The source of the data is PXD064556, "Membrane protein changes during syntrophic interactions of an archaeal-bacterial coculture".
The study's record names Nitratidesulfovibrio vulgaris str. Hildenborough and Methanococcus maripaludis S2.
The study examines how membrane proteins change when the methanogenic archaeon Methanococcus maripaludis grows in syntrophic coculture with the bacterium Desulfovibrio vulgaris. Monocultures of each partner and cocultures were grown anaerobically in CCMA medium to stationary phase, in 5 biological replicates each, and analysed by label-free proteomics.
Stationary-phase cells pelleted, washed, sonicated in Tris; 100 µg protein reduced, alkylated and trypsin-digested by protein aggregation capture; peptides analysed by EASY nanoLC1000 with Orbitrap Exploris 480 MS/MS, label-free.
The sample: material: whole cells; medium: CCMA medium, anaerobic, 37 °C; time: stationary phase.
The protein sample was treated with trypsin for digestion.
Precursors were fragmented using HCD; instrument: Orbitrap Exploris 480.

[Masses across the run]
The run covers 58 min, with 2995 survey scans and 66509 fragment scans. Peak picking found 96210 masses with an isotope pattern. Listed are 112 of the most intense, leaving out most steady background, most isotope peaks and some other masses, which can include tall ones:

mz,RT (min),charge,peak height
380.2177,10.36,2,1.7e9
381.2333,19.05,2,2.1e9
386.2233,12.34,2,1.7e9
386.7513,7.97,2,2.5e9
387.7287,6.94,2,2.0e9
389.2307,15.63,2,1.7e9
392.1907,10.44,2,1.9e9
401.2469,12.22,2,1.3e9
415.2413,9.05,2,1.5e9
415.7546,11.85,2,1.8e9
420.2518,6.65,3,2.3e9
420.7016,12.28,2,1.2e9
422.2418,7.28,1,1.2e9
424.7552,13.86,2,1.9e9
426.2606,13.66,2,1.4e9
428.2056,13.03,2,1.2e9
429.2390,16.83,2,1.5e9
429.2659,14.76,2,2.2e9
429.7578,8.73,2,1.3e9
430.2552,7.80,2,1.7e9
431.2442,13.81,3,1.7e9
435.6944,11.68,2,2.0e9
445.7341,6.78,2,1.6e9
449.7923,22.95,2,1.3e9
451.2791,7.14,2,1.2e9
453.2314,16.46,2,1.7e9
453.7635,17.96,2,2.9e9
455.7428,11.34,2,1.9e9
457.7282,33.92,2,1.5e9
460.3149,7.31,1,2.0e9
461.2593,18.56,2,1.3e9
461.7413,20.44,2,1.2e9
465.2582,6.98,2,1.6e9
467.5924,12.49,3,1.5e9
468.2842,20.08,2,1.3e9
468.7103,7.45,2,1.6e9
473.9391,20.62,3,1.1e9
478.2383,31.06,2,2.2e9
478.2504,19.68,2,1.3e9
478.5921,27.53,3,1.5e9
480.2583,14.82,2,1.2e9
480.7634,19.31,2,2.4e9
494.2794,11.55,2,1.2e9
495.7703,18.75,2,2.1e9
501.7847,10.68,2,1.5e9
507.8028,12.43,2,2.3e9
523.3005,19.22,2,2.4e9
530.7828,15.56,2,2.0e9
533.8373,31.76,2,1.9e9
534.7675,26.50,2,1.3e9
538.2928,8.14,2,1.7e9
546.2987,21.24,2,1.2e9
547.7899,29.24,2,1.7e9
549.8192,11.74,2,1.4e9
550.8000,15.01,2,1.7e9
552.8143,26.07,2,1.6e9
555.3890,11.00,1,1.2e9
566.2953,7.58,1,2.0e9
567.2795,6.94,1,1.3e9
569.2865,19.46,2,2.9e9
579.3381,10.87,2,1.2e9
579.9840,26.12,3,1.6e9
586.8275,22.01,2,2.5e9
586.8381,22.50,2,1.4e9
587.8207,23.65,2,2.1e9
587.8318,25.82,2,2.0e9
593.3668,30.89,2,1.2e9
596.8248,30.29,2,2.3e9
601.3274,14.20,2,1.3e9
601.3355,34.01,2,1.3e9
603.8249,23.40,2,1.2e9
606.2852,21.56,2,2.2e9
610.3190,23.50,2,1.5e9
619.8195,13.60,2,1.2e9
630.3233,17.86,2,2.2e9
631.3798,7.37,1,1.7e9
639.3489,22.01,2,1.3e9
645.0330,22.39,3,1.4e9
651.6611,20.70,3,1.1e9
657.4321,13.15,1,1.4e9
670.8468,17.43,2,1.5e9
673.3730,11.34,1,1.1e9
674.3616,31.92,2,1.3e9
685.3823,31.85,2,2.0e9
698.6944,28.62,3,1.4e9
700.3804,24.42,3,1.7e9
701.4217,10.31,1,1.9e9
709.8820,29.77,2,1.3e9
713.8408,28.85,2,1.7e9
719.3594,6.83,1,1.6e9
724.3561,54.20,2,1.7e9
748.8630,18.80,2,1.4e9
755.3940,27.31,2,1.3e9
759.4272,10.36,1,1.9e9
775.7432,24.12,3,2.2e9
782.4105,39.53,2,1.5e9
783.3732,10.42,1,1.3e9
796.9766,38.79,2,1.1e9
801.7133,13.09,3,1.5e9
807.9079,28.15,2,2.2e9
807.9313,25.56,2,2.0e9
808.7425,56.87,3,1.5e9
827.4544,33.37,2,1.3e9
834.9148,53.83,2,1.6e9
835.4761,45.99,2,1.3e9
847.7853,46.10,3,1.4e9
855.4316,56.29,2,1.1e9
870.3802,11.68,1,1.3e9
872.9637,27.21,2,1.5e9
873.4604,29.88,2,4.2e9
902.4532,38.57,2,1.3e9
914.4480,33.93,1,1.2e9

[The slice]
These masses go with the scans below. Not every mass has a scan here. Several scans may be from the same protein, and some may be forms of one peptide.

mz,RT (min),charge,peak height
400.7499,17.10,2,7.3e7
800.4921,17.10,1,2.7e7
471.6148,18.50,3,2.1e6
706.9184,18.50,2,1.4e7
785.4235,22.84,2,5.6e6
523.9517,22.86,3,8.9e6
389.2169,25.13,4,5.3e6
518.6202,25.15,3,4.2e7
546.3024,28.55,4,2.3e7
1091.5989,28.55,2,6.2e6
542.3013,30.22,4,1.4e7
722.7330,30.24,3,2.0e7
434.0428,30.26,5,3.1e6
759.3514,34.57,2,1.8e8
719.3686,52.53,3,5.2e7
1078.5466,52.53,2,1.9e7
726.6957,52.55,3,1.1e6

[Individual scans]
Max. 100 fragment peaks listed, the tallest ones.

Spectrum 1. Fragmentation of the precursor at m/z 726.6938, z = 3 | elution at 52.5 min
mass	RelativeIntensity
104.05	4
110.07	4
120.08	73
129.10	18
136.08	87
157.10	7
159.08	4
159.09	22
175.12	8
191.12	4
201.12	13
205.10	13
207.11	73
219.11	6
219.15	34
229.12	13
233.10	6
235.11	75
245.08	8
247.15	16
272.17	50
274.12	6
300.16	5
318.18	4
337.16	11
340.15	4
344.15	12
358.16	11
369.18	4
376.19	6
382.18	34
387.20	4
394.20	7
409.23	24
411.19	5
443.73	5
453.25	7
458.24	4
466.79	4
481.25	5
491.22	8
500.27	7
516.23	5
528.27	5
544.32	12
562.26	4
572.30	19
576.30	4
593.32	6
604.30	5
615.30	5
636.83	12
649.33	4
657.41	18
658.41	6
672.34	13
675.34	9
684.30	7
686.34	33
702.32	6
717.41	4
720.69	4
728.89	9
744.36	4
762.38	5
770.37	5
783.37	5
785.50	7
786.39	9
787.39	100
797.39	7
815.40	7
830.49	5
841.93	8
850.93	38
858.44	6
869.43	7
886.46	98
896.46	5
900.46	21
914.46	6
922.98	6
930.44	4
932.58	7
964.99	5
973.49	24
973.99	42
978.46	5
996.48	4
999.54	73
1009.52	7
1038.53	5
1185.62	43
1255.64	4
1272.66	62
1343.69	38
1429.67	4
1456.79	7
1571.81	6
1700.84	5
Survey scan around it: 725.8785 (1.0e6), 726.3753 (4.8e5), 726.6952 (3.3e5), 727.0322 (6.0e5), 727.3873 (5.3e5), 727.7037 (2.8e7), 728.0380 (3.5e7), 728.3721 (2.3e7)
Match: TMTEDEISSMVFKLANAIR with a sodium ion in place of a proton (+21.982 Da); the site is not settled
Match probability: 40%
Lower-ranked matches: another sequence or form (60%)
What each peak is: [(104.05, "M immonium"), (120.08, "F immonium"), (175.12, "y1"), (205.10, "a2"), (233.10, "b2"), (466.79, "y8^2"), (544.32, "y5"), (649.33, "y17^3"), (657.41, "y6"), (720.69, "prec-18^3"), (785.50, "y7"), (858.44, "y15^2"), (914.46, "y16-17^2"), (922.98, "y16^2"), (932.58, "y8"), (964.99, "y17-17^2"), (973.49, "y17^2"), (973.99, "y17^2 13C")]

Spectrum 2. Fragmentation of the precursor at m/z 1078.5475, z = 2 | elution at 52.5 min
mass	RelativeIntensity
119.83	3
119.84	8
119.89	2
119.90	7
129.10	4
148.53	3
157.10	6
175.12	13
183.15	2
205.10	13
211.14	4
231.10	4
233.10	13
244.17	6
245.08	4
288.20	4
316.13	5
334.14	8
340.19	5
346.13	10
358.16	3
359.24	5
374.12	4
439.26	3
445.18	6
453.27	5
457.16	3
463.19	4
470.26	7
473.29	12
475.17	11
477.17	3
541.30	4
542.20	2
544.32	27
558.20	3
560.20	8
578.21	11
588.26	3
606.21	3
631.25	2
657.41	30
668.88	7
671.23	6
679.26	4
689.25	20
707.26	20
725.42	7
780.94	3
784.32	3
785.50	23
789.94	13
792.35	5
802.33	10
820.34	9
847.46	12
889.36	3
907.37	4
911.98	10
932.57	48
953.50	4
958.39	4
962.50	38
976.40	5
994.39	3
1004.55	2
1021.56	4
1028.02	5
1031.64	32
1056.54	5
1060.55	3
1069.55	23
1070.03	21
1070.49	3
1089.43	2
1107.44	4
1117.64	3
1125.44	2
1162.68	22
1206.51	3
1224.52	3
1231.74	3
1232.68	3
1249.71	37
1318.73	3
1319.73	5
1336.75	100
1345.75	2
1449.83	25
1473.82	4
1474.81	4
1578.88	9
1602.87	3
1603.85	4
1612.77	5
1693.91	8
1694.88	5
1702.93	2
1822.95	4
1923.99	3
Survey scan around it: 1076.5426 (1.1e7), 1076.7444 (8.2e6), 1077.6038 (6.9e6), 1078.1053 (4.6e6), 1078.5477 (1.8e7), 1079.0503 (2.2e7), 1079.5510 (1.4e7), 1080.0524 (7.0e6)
Match: TMTEDEISSMVFKLANAIR
Match probability: 99%
What each peak is: [(175.12, "y1"), (205.10, "a2"), (231.10, "int. TE"), (233.10, "b2"), (245.08, "int. ED"), (288.20, "y2"), (316.13, "b3-18"), (334.14, "b3"), (346.13, "int. TED"), (358.16, "int. DEI"), (359.24, "y3"), (374.12, "int. EDE"), (445.18, "b4-18"), (463.19, "b4"), (473.29, "y4"), (475.17, "int. TEDE"), (477.17, "int. MTED"), (544.32, "y5"), (560.20, "b5-18"), (578.21, "b5"), (657.41, "y6"), (668.88, "y12^2"), (679.26, "a6"), (689.25, "b6-18"), (707.26, "b6"), (725.42, "y13^2"), (780.94, "y14-18^2"), (785.50, "y7"), (789.94, "y14^2"), (792.35, "a7"), (802.33, "b7-18"), (820.34, "b7"), (847.46, "y15^2"), (889.36, "b8-18"), (907.37, "b8"), (911.98, "y16^2"), (932.57, "y8"), (953.50, "y17-18^2"), (962.50, "y17^2"), (976.40, "b9-18"), (1028.02, "y18^2"), (1031.64, "y9"), (1069.55, "prec-18^2"), (1070.03, "prec-17^2"), (1107.44, "b10-18"), (1162.68, "y10"), (1206.51, "b11-18"), (1224.52, "b11"), (1232.68, "y11-17"), (1249.71, "y11"), (1318.73, "y12-18"), (1319.73, "y12-17"), (1336.75, "y12"), (1449.83, "y13"), (1578.88, "y14"), (1612.77, "b14"), (1693.91, "y15"), (1822.95, "y16"), (1923.99, "y17")]

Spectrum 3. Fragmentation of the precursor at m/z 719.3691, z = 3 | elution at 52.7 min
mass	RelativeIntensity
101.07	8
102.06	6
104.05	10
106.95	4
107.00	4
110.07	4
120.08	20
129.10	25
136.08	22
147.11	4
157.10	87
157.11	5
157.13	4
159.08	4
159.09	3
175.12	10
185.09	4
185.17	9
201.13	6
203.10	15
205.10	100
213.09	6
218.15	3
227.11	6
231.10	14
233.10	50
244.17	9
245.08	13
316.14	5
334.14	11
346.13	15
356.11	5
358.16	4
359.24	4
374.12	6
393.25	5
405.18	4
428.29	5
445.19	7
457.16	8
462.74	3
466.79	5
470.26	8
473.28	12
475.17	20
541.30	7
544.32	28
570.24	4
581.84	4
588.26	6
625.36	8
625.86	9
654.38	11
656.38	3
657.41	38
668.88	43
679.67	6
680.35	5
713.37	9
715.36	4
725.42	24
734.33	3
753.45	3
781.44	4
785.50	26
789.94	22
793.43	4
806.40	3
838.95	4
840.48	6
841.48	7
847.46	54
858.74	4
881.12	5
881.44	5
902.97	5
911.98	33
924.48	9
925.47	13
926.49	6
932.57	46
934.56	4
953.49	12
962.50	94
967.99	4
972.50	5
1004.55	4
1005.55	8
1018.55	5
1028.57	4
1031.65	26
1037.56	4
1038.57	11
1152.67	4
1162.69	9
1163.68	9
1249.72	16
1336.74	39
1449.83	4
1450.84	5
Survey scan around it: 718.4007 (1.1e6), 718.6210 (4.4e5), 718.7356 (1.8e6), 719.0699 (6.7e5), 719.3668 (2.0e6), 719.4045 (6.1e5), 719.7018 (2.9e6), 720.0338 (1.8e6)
Same neutral mass as scan 2, at another charge and at about the same time. The peaks in common include that scan's y12, y12^2, y13, y13^2, y14^2, y15^2, y16^2 and y17^2.
Match: TMTEDEISSMVFKLANAIR
Match probability: 99%
What each peak is: [(102.06, "E immonium"), (104.05, "M immonium"), (120.08, "F immonium"), (175.12, "y1"), (201.13, "int. IS"), (203.10, "int. TE-28"), (205.10, "a2"), (213.09, "int. TE-18"), (231.10, "int. TE"), (233.10, "b2"), (245.08, "int. ED"), (316.14, "b3-18"), (334.14, "b3"), (346.13, "int. TED"), (356.11, "int. EDE-18"), (358.16, "int. DEI"), (359.24, "y3"), (374.12, "int. EDE"), (393.25, "y7^2"), (405.18, "int. SSMV"), (466.79, "y8^2"), (473.28, "y4"), (475.17, "int. TEDE"), (544.32, "y5"), (581.84, "y10^2"), (625.36, "y11^2"), (657.41, "y6"), (668.88, "y12^2"), (713.37, "prec-18^3"), (725.42, "y13^2"), (781.44, "y14-17^2"), (785.50, "y7"), (789.94, "y14^2"), (838.95, "y15-17^2"), (847.46, "y15^2"), (902.97, "y16-18^2"), (911.98, "y16^2"), (932.57, "y8"), (953.49, "y17-18^2"), (962.50, "y17^2"), (1031.65, "y9"), (1162.69, "y10"), (1249.72, "y11"), (1336.74, "y12"), (1449.83, "y13"), (1450.84, "y13 13C")]
Likely also present: IPLEVEGADILYSVIAPEPK, charge 3, m/z 718.40; its peaks: y1 147.11, y2 244.17, y4 470.26, y5 541.30, y6 654.38, b9 924.48

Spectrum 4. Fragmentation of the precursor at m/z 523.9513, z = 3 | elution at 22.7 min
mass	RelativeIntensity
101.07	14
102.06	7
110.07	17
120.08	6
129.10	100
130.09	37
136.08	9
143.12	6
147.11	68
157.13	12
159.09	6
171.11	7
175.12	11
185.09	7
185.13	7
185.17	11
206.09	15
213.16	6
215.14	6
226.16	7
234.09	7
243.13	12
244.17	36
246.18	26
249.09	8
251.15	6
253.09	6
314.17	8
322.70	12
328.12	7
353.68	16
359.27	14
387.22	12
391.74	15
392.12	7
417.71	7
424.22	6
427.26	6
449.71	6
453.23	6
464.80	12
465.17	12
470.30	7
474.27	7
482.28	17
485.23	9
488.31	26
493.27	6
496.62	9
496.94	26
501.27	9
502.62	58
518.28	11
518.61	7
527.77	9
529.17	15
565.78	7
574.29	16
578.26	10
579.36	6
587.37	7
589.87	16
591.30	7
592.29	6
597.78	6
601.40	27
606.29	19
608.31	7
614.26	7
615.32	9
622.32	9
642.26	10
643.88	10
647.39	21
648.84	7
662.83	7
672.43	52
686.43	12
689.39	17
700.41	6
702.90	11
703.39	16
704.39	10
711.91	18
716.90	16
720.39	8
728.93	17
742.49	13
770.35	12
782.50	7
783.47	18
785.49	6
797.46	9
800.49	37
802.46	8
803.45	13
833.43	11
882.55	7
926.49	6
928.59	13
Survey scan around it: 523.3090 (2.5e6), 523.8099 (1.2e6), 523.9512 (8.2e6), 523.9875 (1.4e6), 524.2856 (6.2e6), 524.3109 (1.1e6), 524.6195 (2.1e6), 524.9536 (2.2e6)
Match: M[Oxidation]EDHLKQALEIVK
Match probability: 99%
What each peak is: [(101.07, "Q immonium"), (102.06, "E immonium"), (110.07, "H immonium"), (129.10, "y1-18"), (130.09, "y1-17"), (147.11, "y1"), (157.13, "int. AL-28"), (185.13, "int. AL"), (185.17, "int. IV-28"), (213.16, "int. IV"), (215.14, "int. LE-28"), (243.13, "int. LE"), (246.18, "y2"), (249.09, "a2"), (251.15, "int. HL"), (253.09, "int. DH"), (314.17, "int. ALE"), (328.12, "b3-64"), (359.27, "y3"), (391.74, "y7-18^2"), (392.12, "b3"), (427.26, "int. ALEI"), (449.71, "b7^2"), (464.80, "y8^2"), (465.17, "b4-64"), (470.30, "y4-18"), (485.23, "b8^2"), (488.31, "y4"), (502.62, "prec-64^3"), (518.28, "prec-17^3"), (529.17, "b4"), (578.26, "b5-64"), (589.87, "y10^2"), (597.78, "b10-17^2"), (601.40, "y5"), (606.29, "b10^2"), (642.26, "b5"), (647.39, "y11^2"), (662.83, "b11^2"), (672.43, "y6"), (702.90, "y12-18^2"), (703.39, "y12-17^2"), (711.91, "y12^2"), (770.35, "b6"), (783.47, "y7-17"), (800.49, "y7"), (928.59, "y8")]

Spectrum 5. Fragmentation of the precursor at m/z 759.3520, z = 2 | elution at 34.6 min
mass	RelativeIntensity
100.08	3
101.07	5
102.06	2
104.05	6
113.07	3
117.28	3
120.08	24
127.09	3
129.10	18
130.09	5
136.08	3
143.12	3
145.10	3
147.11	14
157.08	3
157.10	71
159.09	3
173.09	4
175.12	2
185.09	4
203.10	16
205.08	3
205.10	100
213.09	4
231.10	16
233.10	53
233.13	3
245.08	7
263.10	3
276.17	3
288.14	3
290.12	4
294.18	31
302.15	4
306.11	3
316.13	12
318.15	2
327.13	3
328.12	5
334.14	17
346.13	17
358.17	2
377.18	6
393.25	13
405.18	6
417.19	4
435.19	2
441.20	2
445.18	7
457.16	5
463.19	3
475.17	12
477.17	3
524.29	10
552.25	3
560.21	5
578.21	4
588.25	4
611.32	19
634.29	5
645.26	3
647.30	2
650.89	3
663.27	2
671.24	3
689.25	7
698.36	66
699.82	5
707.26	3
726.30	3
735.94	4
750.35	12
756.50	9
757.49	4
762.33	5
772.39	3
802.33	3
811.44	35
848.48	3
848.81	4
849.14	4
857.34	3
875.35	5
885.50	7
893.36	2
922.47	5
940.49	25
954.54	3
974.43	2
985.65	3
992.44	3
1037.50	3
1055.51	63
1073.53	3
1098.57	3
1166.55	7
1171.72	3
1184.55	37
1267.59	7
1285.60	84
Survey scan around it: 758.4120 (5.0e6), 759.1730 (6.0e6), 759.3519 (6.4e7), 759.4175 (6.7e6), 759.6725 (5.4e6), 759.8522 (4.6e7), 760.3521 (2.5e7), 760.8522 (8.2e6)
Against scan 2, this peptide measures about 638.39 Da lighter. Recurring here: that scan's b2, b3, b4, b5 and b6. Moved by the same mass: that scan's y7 to 147.11 (y1 here), y8 to 294.18 (y2 here), y9 to 393.25 (y3 here), y10 to 524.29 (y4 here), y11 to 611.32 (y5 here).
Match: TMTEDEISSMVFK
Match probability: 99%
What each peak is: [(102.06, "E immonium"), (104.05, "M immonium"), (120.08, "F immonium"), (129.10, "y1-18"), (130.09, "y1-17"), (147.11, "y1"), (203.10, "int. TE-28"), (205.10, "a2"), (213.09, "int. TE-18"), (231.10, "int. TE"), (233.10, "b2"), (245.08, "int. ED"), (276.17, "y2-18"), (294.18, "y2"), (306.11, "int. SSM"), (316.13, "b3-18"), (318.15, "int. SMV"), (328.12, "int. TED-18"), (334.14, "b3"), (346.13, "int. TED"), (358.17, "int. DEI"), (393.25, "y3"), (405.18, "int. SSMV"), (435.19, "a4"), (445.18, "b4-18"), (463.19, "b4"), (475.17, "int. TEDE"), (477.17, "int. MTED"), (524.29, "y4"), (560.21, "b5-18"), (578.21, "b5"), (611.32, "y5"), (689.25, "b6-18"), (698.36, "y6"), (699.82, "y12-18^2"), (707.26, "b6"), (750.35, "prec-18^2"), (802.33, "b7-18"), (811.44, "y7"), (922.47, "y8-18"), (940.49, "y8"), (1037.50, "y9-18"), (1055.51, "y9"), (1166.55, "y10-18"), (1184.55, "y10"), (1267.59, "y11-18"), (1285.60, "y11")]

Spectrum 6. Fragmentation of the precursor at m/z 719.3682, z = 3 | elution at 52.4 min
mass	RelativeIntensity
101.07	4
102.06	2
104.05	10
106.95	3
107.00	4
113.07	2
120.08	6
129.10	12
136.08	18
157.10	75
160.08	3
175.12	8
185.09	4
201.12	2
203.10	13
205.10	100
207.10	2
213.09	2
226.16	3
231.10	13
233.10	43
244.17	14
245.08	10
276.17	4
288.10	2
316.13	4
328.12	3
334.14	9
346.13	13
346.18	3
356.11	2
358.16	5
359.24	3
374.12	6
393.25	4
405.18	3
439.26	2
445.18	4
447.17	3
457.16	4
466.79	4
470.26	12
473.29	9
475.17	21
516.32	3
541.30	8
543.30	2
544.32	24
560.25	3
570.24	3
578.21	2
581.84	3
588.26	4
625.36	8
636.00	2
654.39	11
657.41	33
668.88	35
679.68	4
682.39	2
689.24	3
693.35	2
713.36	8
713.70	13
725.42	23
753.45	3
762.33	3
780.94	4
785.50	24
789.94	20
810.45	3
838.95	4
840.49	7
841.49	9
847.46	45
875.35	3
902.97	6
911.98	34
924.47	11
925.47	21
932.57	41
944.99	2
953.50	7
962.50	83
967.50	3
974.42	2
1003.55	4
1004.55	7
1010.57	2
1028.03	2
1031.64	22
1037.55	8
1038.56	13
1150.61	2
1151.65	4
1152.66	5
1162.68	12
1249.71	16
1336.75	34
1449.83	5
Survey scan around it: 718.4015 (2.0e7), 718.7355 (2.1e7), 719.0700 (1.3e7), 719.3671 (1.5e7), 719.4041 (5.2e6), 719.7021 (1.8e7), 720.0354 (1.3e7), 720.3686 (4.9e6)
The same neutral mass as scan 2, in a different charge state and at about the same time. Recurring here: that scan's y12^2, y13, y13^2, y14^2, y15^2, y16^2, y17^2 and y18^2.
Match: TMTEDEISSMVFKLANAIR
Match probability: 99%
What each peak is: [(102.06, "E immonium"), (104.05, "M immonium"), (120.08, "F immonium"), (175.12, "y1"), (201.12, "int. IS"), (203.10, "int. TE-28"), (205.10, "a2"), (213.09, "int. TE-18"), (231.10, "int. TE"), (233.10, "b2"), (245.08, "int. ED"), (276.17, "int. FK"), (316.13, "b3-18"), (328.12, "int. TED-18"), (334.14, "b3"), (346.13, "int. TED"), (356.11, "int. EDE-18"), (358.16, "int. DEI"), (359.24, "y3"), (374.12, "int. EDE"), (393.25, "y7^2"), (405.18, "int. SSMV"), (445.18, "b4-18"), (466.79, "y8^2"), (473.29, "y4"), (475.17, "int. TEDE"), (516.32, "y9^2"), (544.32, "y5"), (578.21, "b5"), (581.84, "y10^2"), (625.36, "y11^2"), (657.41, "y6"), (668.88, "y12^2"), (689.24, "b6-18"), (713.36, "prec-18^3"), (713.70, "prec-17^3"), (725.42, "y13^2"), (780.94, "y14-18^2"), (785.50, "y7"), (789.94, "y14^2"), (847.46, "y15^2"), (902.97, "y16-18^2"), (911.98, "y16^2"), (932.57, "y8"), (953.50, "y17-18^2"), (962.50, "y17^2"), (1028.03, "y18^2"), (1031.64, "y9"), (1162.68, "y10"), (1249.71, "y11"), (1336.75, "y12"), (1449.83, "y13")]
Likely also present: IPLEVEGADILYSVIAPEPK, charge 3, m/z 718.40; its peaks: y2 244.17, y4 470.26, y5 541.30, y6 654.39, y7 753.45, y8 840.49, b9 924.47, y9 1003.55, b10 1037.55

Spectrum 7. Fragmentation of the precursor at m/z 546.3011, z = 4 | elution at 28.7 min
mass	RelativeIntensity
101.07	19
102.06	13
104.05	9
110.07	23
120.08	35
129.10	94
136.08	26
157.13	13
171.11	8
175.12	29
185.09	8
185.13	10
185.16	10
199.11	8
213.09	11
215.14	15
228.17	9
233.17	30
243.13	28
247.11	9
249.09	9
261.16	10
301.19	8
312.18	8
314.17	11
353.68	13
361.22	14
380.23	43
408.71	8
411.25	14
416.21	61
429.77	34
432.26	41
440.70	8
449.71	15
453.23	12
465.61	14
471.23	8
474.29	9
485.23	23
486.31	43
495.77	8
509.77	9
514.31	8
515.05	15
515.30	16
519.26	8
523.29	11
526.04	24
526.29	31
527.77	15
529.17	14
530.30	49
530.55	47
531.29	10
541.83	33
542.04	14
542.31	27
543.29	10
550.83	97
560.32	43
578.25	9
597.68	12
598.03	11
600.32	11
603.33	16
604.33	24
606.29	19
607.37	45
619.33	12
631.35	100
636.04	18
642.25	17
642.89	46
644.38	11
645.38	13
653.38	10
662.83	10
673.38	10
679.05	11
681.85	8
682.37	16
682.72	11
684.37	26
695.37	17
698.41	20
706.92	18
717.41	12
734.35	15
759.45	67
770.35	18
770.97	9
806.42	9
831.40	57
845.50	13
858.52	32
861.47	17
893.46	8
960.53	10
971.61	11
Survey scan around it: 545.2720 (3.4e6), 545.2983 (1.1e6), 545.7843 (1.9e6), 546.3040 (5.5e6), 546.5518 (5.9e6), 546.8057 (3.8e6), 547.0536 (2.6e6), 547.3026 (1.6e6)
Against scan 4, the neutral mass is about 612.34 Da heavier. The peaks in common include scan 4's b4, b5, b6, b7^2, b8^2, b10^2 and b11^2. Shifted by that mass, divided by the ion's charge: scan 4's y1 to 759.45 (y7 here), y2 to 858.52 (y8 here), y3 to 971.61 (y9 here), y8^2 to 770.97 (y14^2 here).
Match: M[Oxidation]EDHLKQALEIVKAQASVR
Match probability: 99%
What each peak is: [(101.07, "Q immonium"), (102.06, "E immonium"), (104.05, "M immonium"), (110.07, "H immonium"), (157.13, "int. AL-28"), (175.12, "y1"), (185.13, "int. AL"), (213.09, "b2-64"), (215.14, "int. LE-28"), (228.17, "int. VK"), (243.13, "int. LE"), (249.09, "a2"), (314.17, "int. ALE"), (361.22, "y3"), (380.23, "y7^2"), (429.77, "y8^2"), (432.26, "y4"), (440.70, "b7-18^2"), (449.71, "b7^2"), (485.23, "b8^2"), (486.31, "y9^2"), (514.31, "y14^3"), (529.17, "b4"), (530.30, "prec-64^4"), (530.55, "prec-64^4 13C"), (541.83, "y10-18^2"), (542.04, "prec-17^4"), (542.31, "y5-18"), (543.29, "y5-17"), (550.83, "y10^2"), (560.32, "y5"), (597.68, "y16^3"), (606.29, "b10^2"), (607.37, "y11^2"), (631.35, "y6"), (636.04, "y17^3"), (642.25, "b5"), (642.89, "y12^2"), (662.83, "b11^2"), (679.05, "y18^3"), (698.41, "y13-17^2"), (706.92, "y13^2"), (759.45, "y7"), (770.35, "b6"), (770.97, "y14^2"), (858.52, "y8"), (971.61, "y9")]

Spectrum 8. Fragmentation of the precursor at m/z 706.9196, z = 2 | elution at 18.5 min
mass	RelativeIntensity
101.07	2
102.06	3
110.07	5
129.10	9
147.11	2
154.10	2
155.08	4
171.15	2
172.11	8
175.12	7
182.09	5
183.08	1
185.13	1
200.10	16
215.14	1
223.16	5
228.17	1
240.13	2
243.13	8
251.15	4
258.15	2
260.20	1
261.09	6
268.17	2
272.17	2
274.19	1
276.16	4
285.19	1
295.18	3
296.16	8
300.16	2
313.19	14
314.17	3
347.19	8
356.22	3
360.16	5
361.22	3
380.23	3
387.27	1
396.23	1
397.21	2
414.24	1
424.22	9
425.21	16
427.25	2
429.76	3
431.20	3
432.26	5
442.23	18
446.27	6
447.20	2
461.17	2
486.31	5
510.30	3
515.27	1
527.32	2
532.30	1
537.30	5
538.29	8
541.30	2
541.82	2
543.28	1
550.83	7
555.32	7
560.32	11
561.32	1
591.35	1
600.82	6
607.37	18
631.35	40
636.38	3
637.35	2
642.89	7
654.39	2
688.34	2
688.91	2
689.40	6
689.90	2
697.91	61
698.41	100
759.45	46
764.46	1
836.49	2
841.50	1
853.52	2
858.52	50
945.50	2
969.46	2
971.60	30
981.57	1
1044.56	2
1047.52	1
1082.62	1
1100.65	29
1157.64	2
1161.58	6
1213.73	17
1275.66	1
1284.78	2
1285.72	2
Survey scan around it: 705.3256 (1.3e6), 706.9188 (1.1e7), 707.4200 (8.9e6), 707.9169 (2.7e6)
Compared with scan 7, this peptide measures about 769.35 Da lighter. Shared peaks include that scan's y7^2, y8, y8^2, y9, y9^2, y10^2, y11^2 and y12^2.
Match: QALEIVKAQASVR
Match probability: 99%
What each peak is: [(101.07, "a1"), (102.06, "E immonium"), (172.11, "a2"), (175.12, "y1"), (182.09, "b2-18"), (183.08, "b2-17"), (185.13, "int. AL"), (200.10, "b2"), (215.14, "int. LE-28"), (228.17, "int. VK"), (240.13, "int. ASV-18"), (243.13, "int. LE"), (258.15, "int. ASV"), (274.19, "y2"), (285.19, "a3"), (295.18, "b3-18"), (296.16, "b3-17"), (313.19, "b3"), (356.22, "int. LEI"), (361.22, "y3"), (380.23, "y7^2"), (414.24, "a4"), (424.22, "b4-18"), (425.21, "b4-17"), (427.25, "int. ALEI"), (429.76, "y8^2"), (432.26, "y4"), (442.23, "b4"), (486.31, "y9^2"), (527.32, "a5"), (537.30, "b5-18"), (538.29, "b5-17"), (541.82, "y10-18^2"), (550.83, "y10^2"), (555.32, "b5"), (560.32, "y5"), (561.32, "b11-18^2"), (607.37, "y11^2"), (631.35, "y6"), (636.38, "b6-18"), (637.35, "b6-17"), (642.89, "y12^2"), (654.39, "b6"), (697.91, "prec-18^2"), (698.41, "prec-17^2"), (759.45, "y7"), (764.46, "b7-18"), (836.49, "b8-17"), (841.50, "y8-17"), (853.52, "b8"), (858.52, "y8"), (971.60, "y9"), (981.57, "b9"), (1100.65, "y10"), (1213.73, "y11"), (1284.78, "y12")]

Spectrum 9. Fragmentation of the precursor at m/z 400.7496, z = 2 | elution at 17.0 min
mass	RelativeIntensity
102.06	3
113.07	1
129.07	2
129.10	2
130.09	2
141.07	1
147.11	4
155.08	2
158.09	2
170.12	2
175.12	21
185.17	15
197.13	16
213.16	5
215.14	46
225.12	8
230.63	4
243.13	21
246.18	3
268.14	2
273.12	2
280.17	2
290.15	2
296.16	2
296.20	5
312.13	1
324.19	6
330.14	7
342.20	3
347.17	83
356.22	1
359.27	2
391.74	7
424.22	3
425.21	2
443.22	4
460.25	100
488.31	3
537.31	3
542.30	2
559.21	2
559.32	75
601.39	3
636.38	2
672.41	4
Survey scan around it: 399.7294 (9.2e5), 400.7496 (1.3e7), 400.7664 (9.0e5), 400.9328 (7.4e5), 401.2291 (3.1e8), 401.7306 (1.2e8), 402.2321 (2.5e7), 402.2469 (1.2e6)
Compared with scan 8, this peptide measures about 612.34 Da lighter. Moved by the same mass: scan 8's y7 to 147.11 (y1 here), y8 to 246.18 (y2 here), y9 to 359.27 (y3 here), y10 to 488.31 (y4 here), y11 to 601.39 (y5 here).
Match: QALEIVK
Match probability: 90%
What each peak is: [(102.06, "E immonium"), (129.10, "y1-18"), (130.09, "y1-17"), (147.11, "y1"), (246.18, "y2"), (296.16, "b3-17"), (359.27, "y3"), (391.74, "prec-18^2"), (424.22, "b4-18"), (425.21, "b4-17"), (488.31, "y4"), (537.31, "b5-18"), (601.39, "y5"), (636.38, "b6-18")]
Likely also present: ELVIGDR, charge 2, m/z 401.23; its peaks: y1 175.12, b2 243.13, y2 290.15, b3 342.20, y3 347.17, y4 460.25, y5 559.32, y6 672.41

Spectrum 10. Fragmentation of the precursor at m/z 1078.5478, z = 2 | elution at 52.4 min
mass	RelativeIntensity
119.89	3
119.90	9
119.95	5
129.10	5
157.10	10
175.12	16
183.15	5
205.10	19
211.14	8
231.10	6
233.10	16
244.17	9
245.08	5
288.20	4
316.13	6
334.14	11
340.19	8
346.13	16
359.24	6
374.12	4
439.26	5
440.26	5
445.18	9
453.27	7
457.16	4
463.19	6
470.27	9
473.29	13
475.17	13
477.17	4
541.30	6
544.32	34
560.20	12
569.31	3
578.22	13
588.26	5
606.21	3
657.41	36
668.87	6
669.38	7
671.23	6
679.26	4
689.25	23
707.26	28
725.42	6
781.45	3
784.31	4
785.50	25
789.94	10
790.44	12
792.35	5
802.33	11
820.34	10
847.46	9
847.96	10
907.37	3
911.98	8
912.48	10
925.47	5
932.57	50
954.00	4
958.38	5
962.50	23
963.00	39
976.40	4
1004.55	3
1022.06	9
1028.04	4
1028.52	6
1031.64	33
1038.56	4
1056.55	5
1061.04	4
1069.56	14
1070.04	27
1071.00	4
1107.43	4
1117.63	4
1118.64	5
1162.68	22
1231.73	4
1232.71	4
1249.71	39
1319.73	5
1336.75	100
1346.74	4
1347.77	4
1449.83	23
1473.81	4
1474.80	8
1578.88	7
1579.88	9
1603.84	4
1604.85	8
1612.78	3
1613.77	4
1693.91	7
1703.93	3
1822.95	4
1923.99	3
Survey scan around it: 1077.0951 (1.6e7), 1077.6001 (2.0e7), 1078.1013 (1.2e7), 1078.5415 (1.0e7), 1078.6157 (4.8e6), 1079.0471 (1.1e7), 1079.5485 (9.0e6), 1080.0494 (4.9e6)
The same precursor as scan 2 and at about the same time. Recurring here: scan 2's y14, y14^2, y15, y15^2, y16, y16^2, y17 and y17^2.
Match: TMTEDEISSMVFKLANAIR
Match probability: 99%
What each peak is: [(175.12, "y1"), (205.10, "a2"), (231.10, "int. TE"), (233.10, "b2"), (245.08, "int. ED"), (288.20, "y2"), (316.13, "b3-18"), (334.14, "b3"), (346.13, "int. TED"), (359.24, "y3"), (374.12, "int. EDE"), (445.18, "b4-18"), (463.19, "b4"), (473.29, "y4"), (475.17, "int. TEDE"), (477.17, "int. MTED"), (544.32, "y5"), (560.20, "b5-18"), (578.22, "b5"), (657.41, "y6"), (668.87, "y12^2"), (679.26, "a6"), (689.25, "b6-18"), (707.26, "b6"), (725.42, "y13^2"), (785.50, "y7"), (789.94, "y14^2"), (790.44, "y14^2 13C"), (792.35, "a7"), (802.33, "b7-18"), (820.34, "b7"), (847.46, "y15^2"), (847.96, "y15^2 13C"), (907.37, "b8"), (911.98, "y16^2"), (912.48, "y16^2 13C"), (932.57, "y8"), (962.50, "y17^2"), (963.00, "y17^2 13C"), (976.40, "b9-18"), (1031.64, "y9"), (1070.04, "prec-17^2"), (1107.43, "b10-18"), (1162.68, "y10"), (1249.71, "y11"), (1336.75, "y12"), (1449.83, "y13"), (1578.88, "y14"), (1579.88, "y14 13C"), (1612.78, "b14"), (1613.77, "b14 13C"), (1693.91, "y15"), (1822.95, "y16"), (1923.99, "y17")]

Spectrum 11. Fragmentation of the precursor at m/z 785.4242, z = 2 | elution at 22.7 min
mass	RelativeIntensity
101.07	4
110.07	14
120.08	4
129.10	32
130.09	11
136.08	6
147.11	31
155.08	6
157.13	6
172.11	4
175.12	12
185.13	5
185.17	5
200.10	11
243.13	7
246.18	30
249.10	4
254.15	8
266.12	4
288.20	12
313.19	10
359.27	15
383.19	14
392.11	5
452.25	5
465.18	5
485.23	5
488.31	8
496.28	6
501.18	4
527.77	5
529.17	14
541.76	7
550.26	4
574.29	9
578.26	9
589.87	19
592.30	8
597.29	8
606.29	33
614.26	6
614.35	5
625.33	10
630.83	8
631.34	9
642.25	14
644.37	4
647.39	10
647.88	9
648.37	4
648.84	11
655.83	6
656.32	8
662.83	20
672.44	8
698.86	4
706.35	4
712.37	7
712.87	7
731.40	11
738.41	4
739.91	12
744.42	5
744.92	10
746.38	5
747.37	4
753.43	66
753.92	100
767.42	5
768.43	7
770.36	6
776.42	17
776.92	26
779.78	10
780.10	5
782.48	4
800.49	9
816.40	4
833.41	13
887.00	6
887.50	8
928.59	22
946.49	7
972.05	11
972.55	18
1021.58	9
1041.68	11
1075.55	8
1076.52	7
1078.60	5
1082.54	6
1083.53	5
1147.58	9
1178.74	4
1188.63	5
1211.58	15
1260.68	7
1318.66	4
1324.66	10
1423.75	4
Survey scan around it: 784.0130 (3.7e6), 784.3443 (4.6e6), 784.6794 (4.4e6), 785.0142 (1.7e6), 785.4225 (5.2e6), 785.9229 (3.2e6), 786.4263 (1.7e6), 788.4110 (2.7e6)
Same neutral mass as scan 4, in a different charge state and at about the same time. Recurring here: scan 4's y2, y3, y4, y6, y7, y8, y10^2 and y11^2.
Match: M[Oxidation]EDHLKQALEIVK
Match probability: 99%
What each peak is: [(101.07, "Q immonium"), (110.07, "H immonium"), (129.10, "y1-18"), (130.09, "y1-17"), (147.11, "y1"), (246.18, "y2"), (249.10, "a2"), (313.19, "int. QAL"), (359.27, "y3"), (392.11, "b3"), (465.18, "b4-64"), (485.23, "b8^2"), (488.31, "y4"), (501.18, "a4"), (529.17, "b4"), (541.76, "b9^2"), (578.26, "b5-64"), (589.87, "y10^2"), (597.29, "b10-18^2"), (606.29, "b10^2"), (642.25, "b5"), (647.39, "y11^2"), (662.83, "b11^2"), (672.44, "y6"), (706.35, "b6-64"), (712.37, "b12^2"), (712.87, "b12^2 13C"), (753.43, "prec-64^2"), (753.92, "prec-64^2 13C"), (770.36, "b6"), (776.42, "prec-18^2"), (776.92, "prec-17^2"), (782.48, "y7-18"), (800.49, "y7"), (928.59, "y8"), (1041.68, "y9"), (1082.54, "b9"), (1147.58, "b10-64"), (1178.74, "y10"), (1211.58, "b10"), (1324.66, "b11"), (1423.75, "b12")]

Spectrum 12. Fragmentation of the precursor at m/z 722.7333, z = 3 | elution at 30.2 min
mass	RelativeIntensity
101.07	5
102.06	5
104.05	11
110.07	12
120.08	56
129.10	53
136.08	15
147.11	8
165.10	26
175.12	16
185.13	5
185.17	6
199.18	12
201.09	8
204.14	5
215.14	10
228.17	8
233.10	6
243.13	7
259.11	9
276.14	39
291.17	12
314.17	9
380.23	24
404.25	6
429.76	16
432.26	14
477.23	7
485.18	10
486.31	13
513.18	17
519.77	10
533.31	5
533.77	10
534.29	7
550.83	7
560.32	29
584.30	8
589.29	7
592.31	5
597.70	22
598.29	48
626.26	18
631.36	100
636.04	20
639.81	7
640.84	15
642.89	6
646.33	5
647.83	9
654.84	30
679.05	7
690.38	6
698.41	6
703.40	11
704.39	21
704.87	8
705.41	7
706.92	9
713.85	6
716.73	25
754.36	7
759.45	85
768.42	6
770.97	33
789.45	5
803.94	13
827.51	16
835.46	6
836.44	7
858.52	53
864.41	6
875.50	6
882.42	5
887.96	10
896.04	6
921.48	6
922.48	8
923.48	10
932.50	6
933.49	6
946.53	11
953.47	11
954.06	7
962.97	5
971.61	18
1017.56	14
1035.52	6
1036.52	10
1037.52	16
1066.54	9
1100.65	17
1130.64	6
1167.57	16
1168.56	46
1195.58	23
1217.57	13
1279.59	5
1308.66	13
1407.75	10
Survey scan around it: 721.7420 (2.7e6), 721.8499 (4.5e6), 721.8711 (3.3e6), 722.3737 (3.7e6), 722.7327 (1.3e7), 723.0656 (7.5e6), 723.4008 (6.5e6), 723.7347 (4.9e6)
Compared with scan 7, the neutral mass is about 16.00 Da lighter. The peaks in common include scan 7's y9^2, y10^2, y12^2, y13^2, y14^2, y16^3, y17^3 and y18^3. Moved by the same mass, divided by the ion's charge: scan 7's b4 to 513.18, b5 to 626.26, b6 to 754.36, b8^2 to 477.23, b10^2 to 598.29.
Match: MEDHLKQALEIVKAQASVR
Match probability: 99%
What each peak is: [(101.07, "Q immonium"), (102.06, "E immonium"), (104.05, "M immonium"), (110.07, "H immonium"), (175.12, "y1"), (185.13, "int. AL"), (215.14, "int. LE-28"), (228.17, "int. VK"), (233.10, "a2"), (243.13, "int. LE"), (314.17, "int. ALE"), (380.23, "y7^2"), (429.76, "y8^2"), (432.26, "y4"), (477.23, "b8^2"), (485.18, "a4"), (486.31, "y9^2"), (513.18, "b4"), (533.77, "b9^2"), (550.83, "y10^2"), (560.32, "y5"), (589.29, "b10-18^2"), (597.70, "y16^3"), (598.29, "b10^2"), (626.26, "b5"), (631.36, "y6"), (636.04, "y17^3"), (642.89, "y12^2"), (654.84, "b11^2"), (679.05, "y18^3"), (698.41, "y13-17^2"), (706.92, "y13^2"), (716.73, "prec-18^3"), (754.36, "b6"), (759.45, "y7"), (768.42, "b13^2"), (770.97, "y14^2"), (803.94, "b14^2"), (827.51, "y15^2"), (858.52, "y8"), (864.41, "b7-18"), (882.42, "b7"), (896.04, "y16^2"), (971.61, "y9"), (1066.54, "b9"), (1100.65, "y10"), (1195.58, "b10"), (1308.66, "b11"), (1407.75, "b12")]

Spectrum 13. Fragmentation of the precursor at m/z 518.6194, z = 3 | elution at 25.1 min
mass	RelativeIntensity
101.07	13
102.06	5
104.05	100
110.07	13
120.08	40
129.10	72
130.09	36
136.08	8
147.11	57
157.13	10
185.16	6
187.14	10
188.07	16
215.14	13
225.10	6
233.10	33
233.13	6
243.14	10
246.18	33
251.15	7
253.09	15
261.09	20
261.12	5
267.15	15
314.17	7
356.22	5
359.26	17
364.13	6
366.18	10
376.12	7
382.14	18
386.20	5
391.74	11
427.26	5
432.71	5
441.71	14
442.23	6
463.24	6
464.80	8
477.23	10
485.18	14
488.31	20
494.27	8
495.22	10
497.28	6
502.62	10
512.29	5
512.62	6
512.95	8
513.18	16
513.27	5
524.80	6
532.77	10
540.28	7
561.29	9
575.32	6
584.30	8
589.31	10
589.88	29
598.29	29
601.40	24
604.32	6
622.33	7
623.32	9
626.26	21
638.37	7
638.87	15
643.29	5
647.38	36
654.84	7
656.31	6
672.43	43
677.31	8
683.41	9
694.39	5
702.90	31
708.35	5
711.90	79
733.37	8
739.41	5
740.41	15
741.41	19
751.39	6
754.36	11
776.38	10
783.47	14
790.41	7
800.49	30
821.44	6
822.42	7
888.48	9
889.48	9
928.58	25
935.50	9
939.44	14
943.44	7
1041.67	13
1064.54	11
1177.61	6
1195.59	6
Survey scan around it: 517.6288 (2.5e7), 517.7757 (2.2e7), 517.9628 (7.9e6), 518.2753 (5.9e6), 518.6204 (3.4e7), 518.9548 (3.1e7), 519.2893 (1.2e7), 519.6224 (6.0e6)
Against scan 4, the neutral mass is about 16.00 Da lighter. Shared peaks include scan 4's y5, y6, y7, y8, y8^2, y10^2, y11^2 and y12^2. Moved by the same mass, divided by the ion's charge: that scan's b3 to 376.12, b4 to 513.18, b5 to 626.26, b6 to 754.36, b7^2 to 441.71.
Match: MEDHLKQALEIVK
Match probability: 99%
What each peak is: [(101.07, "Q immonium"), (102.06, "E immonium"), (104.05, "M immonium"), (110.07, "H immonium"), (129.10, "y1-18"), (130.09, "y1-17"), (147.11, "y1"), (215.14, "int. LE-28"), (225.10, "int. DH-28"), (233.10, "a2"), (243.14, "int. LE"), (246.18, "y2"), (251.15, "int. HL"), (253.09, "int. DH"), (261.09, "b2"), (314.17, "int. ALE"), (356.22, "int. LEI"), (359.26, "y3"), (364.13, "int. EDH-18"), (366.18, "int. DHL"), (376.12, "b3"), (382.14, "int. EDH"), (391.74, "y7-18^2"), (427.26, "int. ALEI"), (432.71, "b7-18^2"), (441.71, "b7^2"), (464.80, "y8^2"), (477.23, "b8^2"), (485.18, "a4"), (488.31, "y4"), (495.22, "int. EDHL"), (512.62, "prec-18^3"), (512.95, "prec-17^3"), (513.18, "b4"), (589.88, "y10^2"), (598.29, "b10^2"), (601.40, "y5"), (626.26, "b5"), (638.87, "y11-17^2"), (647.38, "y11^2"), (654.84, "b11^2"), (672.43, "y6"), (702.90, "y12-18^2"), (711.90, "y12^2"), (754.36, "b6"), (783.47, "y7-17"), (800.49, "y7"), (928.58, "y8"), (1041.67, "y9"), (1195.59, "b10")]

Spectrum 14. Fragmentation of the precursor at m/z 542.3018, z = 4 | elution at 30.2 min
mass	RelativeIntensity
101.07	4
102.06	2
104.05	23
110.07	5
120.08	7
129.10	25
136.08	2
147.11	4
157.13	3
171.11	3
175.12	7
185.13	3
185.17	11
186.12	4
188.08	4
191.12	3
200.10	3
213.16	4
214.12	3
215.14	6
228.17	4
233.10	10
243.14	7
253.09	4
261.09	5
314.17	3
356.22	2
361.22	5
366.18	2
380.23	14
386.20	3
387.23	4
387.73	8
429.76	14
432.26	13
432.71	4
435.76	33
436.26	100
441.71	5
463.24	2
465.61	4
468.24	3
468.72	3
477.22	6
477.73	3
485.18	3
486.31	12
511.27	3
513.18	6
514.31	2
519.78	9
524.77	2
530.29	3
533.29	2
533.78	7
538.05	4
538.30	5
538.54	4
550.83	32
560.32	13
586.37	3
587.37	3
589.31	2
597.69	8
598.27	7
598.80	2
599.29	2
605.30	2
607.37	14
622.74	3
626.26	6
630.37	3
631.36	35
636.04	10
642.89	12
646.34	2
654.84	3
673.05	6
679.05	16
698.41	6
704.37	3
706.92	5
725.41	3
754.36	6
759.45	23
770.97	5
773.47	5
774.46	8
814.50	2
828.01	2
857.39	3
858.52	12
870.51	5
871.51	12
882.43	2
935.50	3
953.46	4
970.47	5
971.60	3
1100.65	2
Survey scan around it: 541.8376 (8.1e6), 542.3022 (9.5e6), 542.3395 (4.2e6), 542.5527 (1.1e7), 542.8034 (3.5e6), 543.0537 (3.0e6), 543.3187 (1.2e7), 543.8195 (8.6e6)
Same neutral mass as scan 12, in a different charge state and at about the same time. Recurring here: that scan's y10, y10^2, y12^2, y13^2, y14^2, y16^3, y17^3 and y18^3.
Match: MEDHLKQALEIVKAQASVR
Match probability: 99%
What each peak is: [(101.07, "Q immonium"), (102.06, "E immonium"), (104.05, "M immonium"), (110.07, "H immonium"), (157.13, "int. AL-28"), (175.12, "y1"), (185.13, "int. AL"), (185.17, "int. IV-28"), (200.10, "int. QA"), (213.16, "int. IV"), (215.14, "int. LE-28"), (228.17, "int. VK"), (233.10, "a2"), (243.14, "int. LE"), (253.09, "int. DH"), (261.09, "b2"), (314.17, "int. ALE"), (356.22, "int. LEI"), (361.22, "y3"), (366.18, "int. DHL"), (380.23, "y7^2"), (429.76, "y8^2"), (432.26, "y4"), (432.71, "b7-18^2"), (441.71, "b7^2"), (486.31, "y9^2"), (513.18, "b4"), (514.31, "y14^3"), (524.77, "b9-18^2"), (533.78, "b9^2"), (550.83, "y10^2"), (560.32, "y5"), (597.69, "y16^3"), (598.27, "a5"), (607.37, "y11^2"), (626.26, "b5"), (631.36, "y6"), (636.04, "y17^3"), (642.89, "y12^2"), (654.84, "b11^2"), (679.05, "y18^3"), (698.41, "y13-17^2"), (704.37, "b12^2"), (706.92, "y13^2"), (754.36, "b6"), (759.45, "y7"), (770.97, "y14^2"), (858.52, "y8"), (882.43, "b7"), (953.46, "b8"), (971.60, "y9"), (1100.65, "y10")]

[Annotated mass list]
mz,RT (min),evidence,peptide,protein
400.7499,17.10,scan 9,QALEIVK,"Transcriptional regulator, putative (Q726M6)"
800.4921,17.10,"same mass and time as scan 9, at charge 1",QALEIVK,"Transcriptional regulator, putative (Q726M6)"
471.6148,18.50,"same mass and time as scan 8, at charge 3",QALEIVKAQASVR,"Transcriptional regulator, putative (Q726M6)"
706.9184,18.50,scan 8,QALEIVKAQASVR,"Transcriptional regulator, putative (Q726M6)"
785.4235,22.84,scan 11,M[Oxidation]EDHLKQALEIVK,"Transcriptional regulator, putative (Q726M6)"
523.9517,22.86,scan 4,M[Oxidation]EDHLKQALEIVK,"Transcriptional regulator, putative (Q726M6)"
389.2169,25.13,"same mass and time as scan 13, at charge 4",MEDHLKQALEIVK,"Transcriptional regulator, putative (Q726M6)"
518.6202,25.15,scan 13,MEDHLKQALEIVK,"Transcriptional regulator, putative (Q726M6)"
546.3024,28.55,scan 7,M[Oxidation]EDHLKQALEIVKAQASVR,"Transcriptional regulator, putative (Q726M6)"
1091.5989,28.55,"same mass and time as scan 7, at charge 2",M[Oxidation]EDHLKQALEIVKAQASVR,"Transcriptional regulator, putative (Q726M6)"
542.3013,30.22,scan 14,MEDHLKQALEIVKAQASVR,"Transcriptional regulator, putative (Q726M6)"
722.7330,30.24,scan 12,MEDHLKQALEIVKAQASVR,"Transcriptional regulator, putative (Q726M6)"
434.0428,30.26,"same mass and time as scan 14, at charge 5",MEDHLKQALEIVKAQASVR,"Transcriptional regulator, putative (Q726M6)"
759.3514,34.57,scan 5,TMTEDEISSMVFK,"Transcriptional regulator, putative (Q726M6)"
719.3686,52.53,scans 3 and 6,TMTEDEISSMVFKLANAIR,"Transcriptional regulator, putative (Q726M6)"
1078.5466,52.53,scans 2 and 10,TMTEDEISSMVFKLANAIR,"Transcriptional regulator, putative (Q726M6)"
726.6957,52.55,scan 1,TMTEDEISSMVFKLANAIR with a sodium ion in place of a proton (+21.982 Da) (unlocalised) (only a guess),"Transcriptional regulator, putative (Q726M6), if the peptide is right"

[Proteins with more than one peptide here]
- Scans 2, 3, 4, 5, 6, 7, 8, 9, 10, 11, 12, 13 and 14: 6 peptides of Transcriptional regulator, putative (DVU_3080, Q726M6, Nitratidesulfovibrio vulgaris). These scans cover residues 1-38 of its 132 residues. Scan 1 may belong here too.